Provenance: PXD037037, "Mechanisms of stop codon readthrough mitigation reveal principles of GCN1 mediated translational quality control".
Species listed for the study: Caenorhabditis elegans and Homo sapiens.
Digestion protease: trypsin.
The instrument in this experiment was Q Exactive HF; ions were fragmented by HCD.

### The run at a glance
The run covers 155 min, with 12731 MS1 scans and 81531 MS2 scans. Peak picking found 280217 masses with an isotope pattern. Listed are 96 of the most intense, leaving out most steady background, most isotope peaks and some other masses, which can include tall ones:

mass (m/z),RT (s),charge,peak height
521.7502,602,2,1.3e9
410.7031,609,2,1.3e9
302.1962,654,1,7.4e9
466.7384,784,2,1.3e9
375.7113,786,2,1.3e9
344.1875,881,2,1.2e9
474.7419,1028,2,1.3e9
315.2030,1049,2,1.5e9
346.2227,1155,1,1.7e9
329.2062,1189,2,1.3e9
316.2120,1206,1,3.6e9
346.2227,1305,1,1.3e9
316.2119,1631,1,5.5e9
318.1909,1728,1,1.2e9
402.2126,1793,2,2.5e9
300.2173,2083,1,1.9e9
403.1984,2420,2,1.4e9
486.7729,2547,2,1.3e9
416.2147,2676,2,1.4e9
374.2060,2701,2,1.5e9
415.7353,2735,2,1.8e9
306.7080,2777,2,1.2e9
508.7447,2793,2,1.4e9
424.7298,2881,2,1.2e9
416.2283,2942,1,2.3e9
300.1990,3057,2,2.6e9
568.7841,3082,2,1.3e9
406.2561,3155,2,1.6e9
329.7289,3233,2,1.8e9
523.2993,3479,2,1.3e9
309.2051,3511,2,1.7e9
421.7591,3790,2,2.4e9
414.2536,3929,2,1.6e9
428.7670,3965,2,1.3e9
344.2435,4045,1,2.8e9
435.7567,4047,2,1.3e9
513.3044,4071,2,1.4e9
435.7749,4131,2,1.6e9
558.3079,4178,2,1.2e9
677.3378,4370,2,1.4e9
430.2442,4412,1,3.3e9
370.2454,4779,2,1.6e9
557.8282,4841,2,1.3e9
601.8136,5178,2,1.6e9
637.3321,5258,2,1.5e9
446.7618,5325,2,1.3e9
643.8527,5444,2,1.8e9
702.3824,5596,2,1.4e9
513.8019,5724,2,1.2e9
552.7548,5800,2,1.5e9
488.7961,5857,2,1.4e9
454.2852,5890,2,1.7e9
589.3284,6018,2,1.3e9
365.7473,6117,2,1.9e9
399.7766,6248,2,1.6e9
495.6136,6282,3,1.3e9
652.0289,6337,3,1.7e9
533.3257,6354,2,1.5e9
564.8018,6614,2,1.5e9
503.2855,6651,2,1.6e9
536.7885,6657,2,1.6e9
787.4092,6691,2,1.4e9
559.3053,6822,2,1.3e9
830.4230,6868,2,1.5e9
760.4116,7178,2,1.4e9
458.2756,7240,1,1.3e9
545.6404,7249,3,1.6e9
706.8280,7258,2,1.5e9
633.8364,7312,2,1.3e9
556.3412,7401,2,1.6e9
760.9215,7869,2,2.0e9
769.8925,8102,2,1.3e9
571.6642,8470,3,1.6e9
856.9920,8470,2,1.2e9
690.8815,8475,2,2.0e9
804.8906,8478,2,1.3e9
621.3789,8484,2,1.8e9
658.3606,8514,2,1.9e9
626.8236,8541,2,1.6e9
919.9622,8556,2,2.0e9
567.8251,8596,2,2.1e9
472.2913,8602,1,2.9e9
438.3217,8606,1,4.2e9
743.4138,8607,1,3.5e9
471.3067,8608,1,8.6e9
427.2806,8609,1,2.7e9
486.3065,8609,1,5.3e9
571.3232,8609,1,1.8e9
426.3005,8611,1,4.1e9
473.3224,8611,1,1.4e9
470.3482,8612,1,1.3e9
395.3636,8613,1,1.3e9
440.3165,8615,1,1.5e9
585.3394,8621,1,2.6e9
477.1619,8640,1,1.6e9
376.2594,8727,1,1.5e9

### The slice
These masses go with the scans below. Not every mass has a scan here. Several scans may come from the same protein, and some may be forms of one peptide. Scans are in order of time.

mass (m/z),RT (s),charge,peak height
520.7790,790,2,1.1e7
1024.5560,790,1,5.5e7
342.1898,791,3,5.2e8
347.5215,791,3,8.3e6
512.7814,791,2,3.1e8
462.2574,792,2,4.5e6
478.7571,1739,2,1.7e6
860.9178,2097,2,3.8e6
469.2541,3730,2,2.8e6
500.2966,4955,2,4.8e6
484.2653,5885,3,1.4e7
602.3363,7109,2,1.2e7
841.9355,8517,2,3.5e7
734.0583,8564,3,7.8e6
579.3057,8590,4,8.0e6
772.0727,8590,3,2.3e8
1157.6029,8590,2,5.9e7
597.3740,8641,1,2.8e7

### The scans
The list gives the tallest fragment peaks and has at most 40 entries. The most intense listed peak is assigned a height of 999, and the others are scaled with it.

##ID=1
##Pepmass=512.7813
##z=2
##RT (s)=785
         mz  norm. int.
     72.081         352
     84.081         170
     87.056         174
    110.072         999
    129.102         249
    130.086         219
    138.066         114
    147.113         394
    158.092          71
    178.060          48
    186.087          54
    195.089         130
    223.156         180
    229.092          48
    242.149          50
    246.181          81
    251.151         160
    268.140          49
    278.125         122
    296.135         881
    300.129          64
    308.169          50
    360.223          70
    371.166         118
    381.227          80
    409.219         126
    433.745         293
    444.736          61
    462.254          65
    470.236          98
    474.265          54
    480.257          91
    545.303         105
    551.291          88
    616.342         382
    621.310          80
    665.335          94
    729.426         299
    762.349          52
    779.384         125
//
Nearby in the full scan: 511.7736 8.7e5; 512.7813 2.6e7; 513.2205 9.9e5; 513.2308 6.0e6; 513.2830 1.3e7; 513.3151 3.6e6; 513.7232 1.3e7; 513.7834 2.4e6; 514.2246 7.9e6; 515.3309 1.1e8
Labelled peaks:
* 72.081 = imm V
* 84.081 = imm K-NH3
* 87.056 = imm N
* 110.072 = imm H
* 129.102 = y1-H2O
* 130.086 = y1-NH3
* 147.113 = y1
* 158.092 = internal-AN-CO
* 186.087 = internal-AN
* 195.089 = internal-GH
* 223.156 = internal-HL-CO
* 229.092 = internal-NN
* 246.181 = y2
* 251.151 = internal-HL
* 268.140 = a3
* 278.125 = b3-H2O
* 296.135 = b3
* 300.129 = internal-ANN
* 308.169 = internal-GHL
* 360.223 = y3
* 371.166 = internal-AANN
* 381.227 = a4
* 409.219 = b4
* 433.745 = y8^2
* 462.254 = y9^2
* 474.265 = y4
* 480.257 = b5
* 545.303 = y5
* 551.291 = b6
* 616.342 = y6
* 665.335 = b7
* 729.426 = y7
* 762.349 = b8-NH3
* 779.384 = b8
Leading candidate: TGHLAANNVK - 99%
Protein: Large ribosomal subunit protein eL22 (rpl-22, P52819)

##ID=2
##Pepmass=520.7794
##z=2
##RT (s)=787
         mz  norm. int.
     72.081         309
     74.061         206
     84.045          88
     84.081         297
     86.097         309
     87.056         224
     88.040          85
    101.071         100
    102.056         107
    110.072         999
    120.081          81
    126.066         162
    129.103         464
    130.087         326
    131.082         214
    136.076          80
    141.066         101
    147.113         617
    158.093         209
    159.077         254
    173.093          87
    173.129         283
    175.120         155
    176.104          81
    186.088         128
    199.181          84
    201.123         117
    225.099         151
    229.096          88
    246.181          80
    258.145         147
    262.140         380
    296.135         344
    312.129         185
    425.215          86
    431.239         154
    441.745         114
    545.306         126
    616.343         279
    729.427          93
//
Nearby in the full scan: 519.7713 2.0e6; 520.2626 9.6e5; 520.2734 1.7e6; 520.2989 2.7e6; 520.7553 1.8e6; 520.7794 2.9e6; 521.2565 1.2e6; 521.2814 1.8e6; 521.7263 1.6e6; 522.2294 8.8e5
Compared with scan 1, this peptide measures about 16.00 Da heavier. The peaks in common include that scan's y1, y2, y5, y6 and y7. Moved by the same mass, divided by the ion's charge: scan 1's b3 to 312.129, b4 to 425.215, y8^2 to 441.745.
Labelled peaks:
* 72.081 = imm V
* 74.061 = a1
* 84.081 = imm K-NH3
* 86.097 = imm L/I
* 87.056 = imm N
* 110.072 = imm H
* 129.103 = y1-H2O
* 130.087 = y1-NH3
* 131.082 = a2
* 141.066 = b2-H2O
* 147.113 = y1
* 158.093 = internal-AN-CO
* 159.077 = b2
* 186.088 = internal-AN
* 246.181 = y2
* 312.129 = b3
* 425.215 = b4
* 441.745 = y8^2
* 545.306 = y5
* 616.343 = y6
* 729.427 = y7
Leading candidate: TGH[+15.9949]LAANNVK - 90%
Protein: Large ribosomal subunit protein eL22 (rpl-22, P52819)

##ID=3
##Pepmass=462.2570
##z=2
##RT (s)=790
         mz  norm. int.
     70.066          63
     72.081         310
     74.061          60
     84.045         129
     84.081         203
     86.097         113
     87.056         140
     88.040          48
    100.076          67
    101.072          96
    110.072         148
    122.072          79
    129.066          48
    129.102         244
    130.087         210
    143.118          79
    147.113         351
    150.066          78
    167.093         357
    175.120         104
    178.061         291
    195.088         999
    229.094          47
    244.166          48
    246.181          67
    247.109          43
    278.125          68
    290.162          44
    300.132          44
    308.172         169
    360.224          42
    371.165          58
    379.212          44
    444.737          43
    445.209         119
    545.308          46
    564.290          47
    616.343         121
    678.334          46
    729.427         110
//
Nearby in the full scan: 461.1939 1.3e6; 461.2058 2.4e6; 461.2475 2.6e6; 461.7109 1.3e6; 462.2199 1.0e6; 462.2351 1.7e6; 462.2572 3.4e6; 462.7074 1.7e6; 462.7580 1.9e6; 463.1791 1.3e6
Against scan 1, the neutral mass is about 101.05 Da lighter. The two peak together, so the shorter may have broken off the longer in the ion source. Recurring here: scan 1's y1, y2, y3, y5, y6 and y7. Moved by the same mass: scan 1's b3 to 195.088 (b2 here), b4 to 308.172 (b3 here), b5 to 379.212 (b4 here), b7 to 564.290 (b6 here), b8 to 678.334 (b7 here).
Labelled peaks:
* 72.081 = imm V
* 84.081 = imm K-NH3
* 86.097 = imm L/I
* 87.056 = imm N
* 110.072 = imm H
* 129.102 = y1-H2O
* 130.087 = y1-NH3
* 147.113 = y1
* 167.093 = a2
* 195.088 = b2
* 229.094 = internal-NN
* 246.181 = y2
* 290.162 = b3-H2O
* 300.132 = internal-ANN
* 308.172 = b3
* 360.224 = y3
* 379.212 = b4
* 545.308 = y5
* 564.290 = b6
* 616.343 = y6
* 678.334 = b7
* 729.427 = y7
Leading candidate: GHLAANNVK - 99%
Protein: Large ribosomal subunit protein eL22 (rpl-22, P52819)

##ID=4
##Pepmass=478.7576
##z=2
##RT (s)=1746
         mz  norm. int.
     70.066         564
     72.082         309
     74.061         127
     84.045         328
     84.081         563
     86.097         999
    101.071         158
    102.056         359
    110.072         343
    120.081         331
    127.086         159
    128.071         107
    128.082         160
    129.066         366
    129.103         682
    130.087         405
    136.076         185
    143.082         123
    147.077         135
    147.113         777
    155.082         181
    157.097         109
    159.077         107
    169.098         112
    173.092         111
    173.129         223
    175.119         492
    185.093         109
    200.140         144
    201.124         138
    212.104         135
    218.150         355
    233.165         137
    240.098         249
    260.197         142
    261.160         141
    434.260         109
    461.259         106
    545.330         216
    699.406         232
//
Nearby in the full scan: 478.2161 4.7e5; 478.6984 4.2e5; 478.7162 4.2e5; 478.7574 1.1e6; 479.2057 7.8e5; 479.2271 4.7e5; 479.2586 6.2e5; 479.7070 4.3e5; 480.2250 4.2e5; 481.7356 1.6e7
Labelled peaks:
* 70.066 = imm P
* 74.061 = imm T
* 84.045 = imm E-H2O
* 84.081 = imm K-NH3
* 86.097 = imm L/I
* 101.071 = imm Q
* 102.056 = a1
* 129.103 = y1-H2O
* 130.087 = y1-NH3
* 147.113 = y1
* 240.098 = b2-H2O
* 260.197 = y2
* 545.330 = y5
* 699.406 = y7
Leading candidate: EQGPPSTIK - 98%
Protein: Calcium/calmodulin-dependent protein kinase type II (unc-43, O62305)

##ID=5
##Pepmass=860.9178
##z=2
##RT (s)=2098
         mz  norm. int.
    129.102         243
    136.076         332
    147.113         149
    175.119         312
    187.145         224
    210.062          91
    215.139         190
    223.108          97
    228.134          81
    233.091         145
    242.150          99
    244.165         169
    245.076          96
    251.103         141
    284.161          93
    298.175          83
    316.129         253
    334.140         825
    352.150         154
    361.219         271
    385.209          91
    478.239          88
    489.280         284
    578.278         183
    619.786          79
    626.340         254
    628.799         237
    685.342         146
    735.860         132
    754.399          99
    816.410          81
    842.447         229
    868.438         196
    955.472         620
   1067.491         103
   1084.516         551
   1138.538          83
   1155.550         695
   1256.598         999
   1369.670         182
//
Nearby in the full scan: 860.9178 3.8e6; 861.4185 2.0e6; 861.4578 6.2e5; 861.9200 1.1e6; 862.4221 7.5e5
Labelled peaks:
* 136.076 = imm Y
* 175.119 = y1
* 187.145 = internal-TL-CO
* 215.139 = internal-TL
* 223.108 = a2
* 233.091 = b2-H2O
* 251.103 = b2
* 334.140 = b3-H2O
* 352.150 = b3
* 361.219 = y3
* 478.239 = y8^2
* 489.280 = y4
* 578.278 = y10^2
* 626.340 = y5
* 628.799 = y11^2
* 685.342 = y12^2
* 735.860 = y13^2
* 754.399 = y6
* 868.438 = y7
* 955.472 = y8
* 1067.491 = y9-NH3
* 1084.516 = y9
* 1138.538 = y10-NH3
* 1155.550 = y10
* 1256.598 = y11
* 1369.670 = y12
Leading candidate: YSTLTAESNQHQSVR - 99%
Protein: V-type proton ATPase 116 kDa subunit a 1 (unc-32, P30628)

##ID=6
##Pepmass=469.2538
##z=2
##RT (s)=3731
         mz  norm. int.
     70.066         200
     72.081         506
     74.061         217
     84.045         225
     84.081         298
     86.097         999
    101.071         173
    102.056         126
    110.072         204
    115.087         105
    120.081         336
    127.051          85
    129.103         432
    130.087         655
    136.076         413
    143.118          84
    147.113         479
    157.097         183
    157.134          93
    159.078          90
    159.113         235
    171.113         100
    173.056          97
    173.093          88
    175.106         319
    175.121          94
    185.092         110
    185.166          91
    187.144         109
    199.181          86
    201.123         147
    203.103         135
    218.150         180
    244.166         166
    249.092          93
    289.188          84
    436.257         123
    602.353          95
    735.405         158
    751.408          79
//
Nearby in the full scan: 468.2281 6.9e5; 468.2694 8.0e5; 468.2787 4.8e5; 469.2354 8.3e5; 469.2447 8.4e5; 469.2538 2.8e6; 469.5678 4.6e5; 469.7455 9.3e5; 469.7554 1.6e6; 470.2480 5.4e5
Labelled peaks:
* 74.061 = a1
* 84.045 = imm E-H2O
* 84.081 = imm K-NH3
* 86.097 = imm L/I
* 102.056 = imm E
* 120.081 = imm F
* 129.103 = y1-H2O
* 130.087 = y1-NH3
* 143.118 = internal-GL-CO
* 147.113 = y1
* 159.078 = internal-TG
* 171.113 = internal-GL
* 175.106 = a2
* 185.092 = b2-H2O
* 201.123 = y2-NH3
* 203.103 = b2
* 218.150 = y2
* 289.188 = y3
* 436.257 = y4
* 735.405 = y7
Leading candidate: TTGLEFAAK - 99%
Protein: Calcium/calmodulin-dependent protein kinase type II (unc-43, O62305)

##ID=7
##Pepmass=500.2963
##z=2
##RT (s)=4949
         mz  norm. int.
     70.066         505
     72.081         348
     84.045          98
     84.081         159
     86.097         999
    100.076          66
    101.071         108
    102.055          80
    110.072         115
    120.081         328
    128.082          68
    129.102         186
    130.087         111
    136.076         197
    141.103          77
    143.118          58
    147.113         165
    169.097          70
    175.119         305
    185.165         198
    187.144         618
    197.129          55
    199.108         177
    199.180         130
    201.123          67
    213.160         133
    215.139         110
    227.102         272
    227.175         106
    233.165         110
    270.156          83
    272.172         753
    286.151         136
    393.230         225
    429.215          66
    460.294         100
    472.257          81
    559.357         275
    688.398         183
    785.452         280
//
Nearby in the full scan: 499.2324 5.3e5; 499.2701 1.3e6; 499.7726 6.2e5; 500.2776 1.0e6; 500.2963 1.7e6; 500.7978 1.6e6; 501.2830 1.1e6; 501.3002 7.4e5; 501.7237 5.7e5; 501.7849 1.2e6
Labelled peaks:
* 70.066 = imm P
* 72.081 = imm V
* 84.045 = imm E-H2O
* 86.097 = imm L/I
* 102.055 = imm E
* 175.119 = y1
* 187.144 = a2
* 197.129 = b2-H2O
* 199.108 = internal-PE-CO
* 201.123 = internal-VT
* 215.139 = b2
* 227.102 = internal-PE
* 393.230 = y7^2
* 559.357 = y5
* 688.398 = y6
* 785.452 = y7
Leading candidate: TIPEVTIAR - 99%
Protein: F-box associated domain-containing protein (CELE_T05F1.2, Q9XUR4)

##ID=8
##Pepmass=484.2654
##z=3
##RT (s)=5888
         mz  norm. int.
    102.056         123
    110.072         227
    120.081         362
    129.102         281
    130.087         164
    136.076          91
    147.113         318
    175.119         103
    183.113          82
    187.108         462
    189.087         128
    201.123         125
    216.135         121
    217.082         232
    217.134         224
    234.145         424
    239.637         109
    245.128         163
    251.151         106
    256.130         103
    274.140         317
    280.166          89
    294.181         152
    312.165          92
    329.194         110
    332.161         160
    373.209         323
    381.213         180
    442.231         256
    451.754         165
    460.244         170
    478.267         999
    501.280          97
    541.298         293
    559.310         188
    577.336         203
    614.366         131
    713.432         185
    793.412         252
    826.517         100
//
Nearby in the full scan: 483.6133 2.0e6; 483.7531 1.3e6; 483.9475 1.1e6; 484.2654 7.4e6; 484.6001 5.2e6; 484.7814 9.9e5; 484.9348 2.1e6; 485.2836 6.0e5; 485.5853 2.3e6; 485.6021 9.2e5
Labelled peaks:
* 102.056 = imm E
* 120.081 = imm F
* 129.102 = y1-H2O
* 130.087 = y1-NH3
* 147.113 = y1
* 187.108 = b3^2
* 189.087 = internal-SE-CO
* 216.135 = y2-H2O
* 217.082 = internal-SE
* 217.134 = internal-PF-CO
* 234.145 = y2
* 239.637 = y4^2
* 245.128 = internal-PF
* 256.130 = b2-H2O
* 274.140 = b2
* 280.166 = y5-H2O^2
* 332.161 = internal-PFS
* 373.209 = b3
* 381.213 = y3
* 442.231 = b4-H2O
* 460.244 = b4
* 478.267 = y4
* 541.298 = b5-H2O
* 559.310 = b5
* 577.336 = y5
* 793.412 = y7
Leading candidate: SK[+58.0055]VSVVSEVPFSK - 70%
Protein: Large ribosomal subunit protein eL22 (rpl-22, P52819), if the peptide is right

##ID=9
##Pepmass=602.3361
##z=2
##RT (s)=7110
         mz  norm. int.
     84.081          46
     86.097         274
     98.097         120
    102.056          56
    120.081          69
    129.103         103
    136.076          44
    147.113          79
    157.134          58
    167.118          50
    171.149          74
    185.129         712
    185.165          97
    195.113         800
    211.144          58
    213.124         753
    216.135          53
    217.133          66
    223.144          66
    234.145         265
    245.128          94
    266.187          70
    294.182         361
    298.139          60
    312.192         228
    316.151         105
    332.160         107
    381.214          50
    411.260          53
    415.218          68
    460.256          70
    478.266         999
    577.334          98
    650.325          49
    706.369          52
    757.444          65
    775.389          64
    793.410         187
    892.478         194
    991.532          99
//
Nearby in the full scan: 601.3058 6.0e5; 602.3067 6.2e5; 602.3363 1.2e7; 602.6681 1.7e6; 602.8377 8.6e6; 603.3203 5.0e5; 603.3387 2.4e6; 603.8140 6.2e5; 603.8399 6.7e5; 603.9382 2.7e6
Labelled peaks:
* 84.081 = imm K-NH3
* 98.097 = a1
* 102.056 = imm E
* 120.081 = imm F
* 129.103 = y1-H2O
* 147.113 = y1
* 185.129 = a2
* 195.113 = b2-H2O
* 213.124 = b2
* 216.135 = y2-H2O
* 217.133 = internal-PF-CO
* 234.145 = y2
* 245.128 = internal-PF
* 294.182 = b3-H2O
* 298.139 = internal-VSE-H2O
* 312.192 = b3
* 316.151 = internal-VSE
* 332.160 = internal-PFS
* 381.214 = y3
* 411.260 = b4
* 415.218 = internal-VVSE
* 460.256 = y4-H2O
* 478.266 = y4
* 577.334 = y5
* 793.410 = y7
* 892.478 = y8
Leading candidate: [+26.0157]-VSVVSEVPFSK - 85%
Protein: Large ribosomal subunit protein eL22 (rpl-22, P52819)

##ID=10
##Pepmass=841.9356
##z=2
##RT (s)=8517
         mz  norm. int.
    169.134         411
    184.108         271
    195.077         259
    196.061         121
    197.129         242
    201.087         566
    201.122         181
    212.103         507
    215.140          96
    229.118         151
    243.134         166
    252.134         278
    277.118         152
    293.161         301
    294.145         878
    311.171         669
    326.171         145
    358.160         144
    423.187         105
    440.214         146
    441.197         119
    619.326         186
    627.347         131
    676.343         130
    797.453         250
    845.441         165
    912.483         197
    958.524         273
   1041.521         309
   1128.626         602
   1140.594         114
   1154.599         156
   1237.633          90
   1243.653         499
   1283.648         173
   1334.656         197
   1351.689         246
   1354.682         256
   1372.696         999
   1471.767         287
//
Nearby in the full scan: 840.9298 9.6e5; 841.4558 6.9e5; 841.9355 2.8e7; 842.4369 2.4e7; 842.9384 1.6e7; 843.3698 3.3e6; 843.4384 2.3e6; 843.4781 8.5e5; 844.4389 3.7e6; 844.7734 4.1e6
Labelled peaks:
* 169.134 = internal-PV-CO
* 184.108 = a2
* 195.077 = b2-NH3
* 197.129 = internal-PV
* 201.087 = y2-H2O
* 201.122 = internal-VE-CO
* 212.103 = b2
* 215.140 = internal-IE-CO
* 229.118 = internal-VE
* 243.134 = internal-IE
* 293.161 = b3-H2O
* 294.145 = b3-NH3
* 311.171 = b3
* 326.171 = internal-PVE
* 358.160 = internal-IED
* 423.187 = b4-NH3
* 440.214 = b4
* 441.197 = internal-PVED
* 676.343 = b12^2
* 845.441 = y7
* 958.524 = y8
* 1128.626 = y10
* 1243.653 = y11
* 1334.656 = b12-NH3
* 1351.689 = b12
* 1354.682 = y12-H2O
* 1372.696 = y12
* 1471.767 = y13
Leading candidate: NPVEDGILRIEDLEA - 99%
Protein: Large ribosomal subunit protein eL22 (rpl-22, P52819)

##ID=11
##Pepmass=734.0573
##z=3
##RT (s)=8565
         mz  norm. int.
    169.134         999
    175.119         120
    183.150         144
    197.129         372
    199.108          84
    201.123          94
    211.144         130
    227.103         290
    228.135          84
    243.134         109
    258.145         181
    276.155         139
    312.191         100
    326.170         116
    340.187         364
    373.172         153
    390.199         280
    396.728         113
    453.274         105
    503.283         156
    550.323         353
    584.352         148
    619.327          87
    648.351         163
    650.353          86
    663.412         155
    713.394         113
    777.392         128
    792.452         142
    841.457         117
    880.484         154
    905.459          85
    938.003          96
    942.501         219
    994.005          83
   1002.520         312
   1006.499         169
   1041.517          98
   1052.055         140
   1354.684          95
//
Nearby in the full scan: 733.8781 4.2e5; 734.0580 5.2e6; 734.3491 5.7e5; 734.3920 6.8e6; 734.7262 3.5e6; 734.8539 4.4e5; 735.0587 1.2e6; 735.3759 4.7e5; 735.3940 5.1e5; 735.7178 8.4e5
Labelled peaks:
* 169.134 = a2
* 197.129 = b2
* 228.135 = internal-LN
* 243.134 = internal-IE
* 258.145 = y2-H2O
* 276.155 = y2
* 326.170 = b3
* 373.172 = y3-NH3
* 390.199 = y3
* 503.283 = y4
* 619.327 = b11^2
* 650.353 = y5
* 880.484 = b8
* 938.003 = y16^2
* 994.005 = y17-NH3^2
* 1002.520 = y17^2
* 1052.055 = y18^2
Leading candidate: PVEDGILRIEDLEAFLNEK - 99%
Protein: Large ribosomal subunit protein eL22 (rpl-22, P52819)

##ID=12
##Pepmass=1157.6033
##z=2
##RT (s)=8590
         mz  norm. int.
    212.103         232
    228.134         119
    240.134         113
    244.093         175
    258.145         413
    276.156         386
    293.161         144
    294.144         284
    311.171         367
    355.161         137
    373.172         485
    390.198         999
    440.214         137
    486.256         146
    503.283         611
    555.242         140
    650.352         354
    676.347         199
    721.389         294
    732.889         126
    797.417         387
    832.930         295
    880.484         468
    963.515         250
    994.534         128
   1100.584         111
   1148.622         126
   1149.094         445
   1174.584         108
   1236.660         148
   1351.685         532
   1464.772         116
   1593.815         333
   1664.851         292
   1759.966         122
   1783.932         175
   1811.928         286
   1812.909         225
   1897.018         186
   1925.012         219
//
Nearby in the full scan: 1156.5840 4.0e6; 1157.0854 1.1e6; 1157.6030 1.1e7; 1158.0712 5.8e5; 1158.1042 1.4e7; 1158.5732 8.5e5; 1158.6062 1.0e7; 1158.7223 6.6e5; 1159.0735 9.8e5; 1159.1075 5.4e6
Relative to scan 11, this peptide measures about 114.04 Da heavier. The peaks in common include that scan's y2, y3, y4 and y5. Moved by the same mass, divided by the ion's charge: that scan's b2 to 311.171 (b3 here), b3 to 440.214 (b4 here), b8 to 994.534 (b9 here), b11^2 to 676.347 (b12^2 here).
Labelled peaks:
* 212.103 = b2
* 228.134 = internal-LN
* 244.093 = internal-NE
* 258.145 = y2-H2O
* 276.156 = y2
* 293.161 = b3-H2O
* 294.144 = b3-NH3
* 311.171 = b3
* 373.172 = y3-NH3
* 390.198 = y3
* 440.214 = b4
* 486.256 = y4-NH3
* 503.283 = y4
* 555.242 = b5
* 650.352 = y5
* 676.347 = b12^2
* 721.389 = y6
* 732.889 = b13^2
* 797.417 = b14^2
* 832.930 = b15^2
* 880.484 = y15^2
* 963.515 = y8
* 994.534 = b9
* 1100.584 = y19^2
* 1149.094 = prec-NH3^2
* 1236.660 = b11
* 1351.685 = b12
* 1464.772 = b13
* 1593.815 = b14
* 1664.851 = b15
* 1759.966 = y15
* 1783.932 = a16
* 1811.928 = b16
* 1897.018 = a17
* 1925.012 = b17
Leading candidate: NPVEDGILRIEDLEAFLNEK - 99%
Protein: Large ribosomal subunit protein eL22 (rpl-22, P52819)

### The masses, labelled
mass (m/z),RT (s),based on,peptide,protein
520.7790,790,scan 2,TGH[+15.9949]LAANNVK,rpl-22
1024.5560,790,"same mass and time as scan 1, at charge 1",TGHLAANNVK,rpl-22
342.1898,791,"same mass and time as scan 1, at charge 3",TGHLAANNVK,rpl-22
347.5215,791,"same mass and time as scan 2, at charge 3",TGH[+15.9949]LAANNVK,rpl-22
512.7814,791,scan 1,TGHLAANNVK,rpl-22
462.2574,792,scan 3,GHLAANNVK,rpl-22
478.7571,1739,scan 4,EQGPPSTIK,unc-43
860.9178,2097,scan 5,YSTLTAESNQHQSVR,unc-32
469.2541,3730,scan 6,TTGLEFAAK,unc-43
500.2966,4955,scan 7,TIPEVTIAR,F-box associated domain-containing protein (Q9XUR4)
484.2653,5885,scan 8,SK[+58.0055]VSVVSEVPFSK (uncertain),"rpl-22, if the peptide is right"
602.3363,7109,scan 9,[+26.0157]-VSVVSEVPFSK,rpl-22
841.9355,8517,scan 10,NPVEDGILRIEDLEA,rpl-22
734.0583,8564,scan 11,PVEDGILRIEDLEAFLNEK,rpl-22
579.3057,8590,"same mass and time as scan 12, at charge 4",NPVEDGILRIEDLEAFLNEK,rpl-22
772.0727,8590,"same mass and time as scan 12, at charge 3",NPVEDGILRIEDLEAFLNEK,rpl-22
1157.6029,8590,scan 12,NPVEDGILRIEDLEAFLNEK,rpl-22
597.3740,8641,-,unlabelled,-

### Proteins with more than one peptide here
- Scans 1, 2, 3, 9, 10, 11 and 12: 6 peptides of Large ribosomal subunit protein eL22 (rpl-22, P52819). These scans cover residues 29-48, 55-64 and 72-82 of its 130 residues. Scan 8 may belong here too.
- Scans 4 and 6: 2 peptides of Calcium/calmodulin-dependent protein kinase type II (unc-43, O62305). These scans cover residues 33-41 and 523-531 of its 720 residues.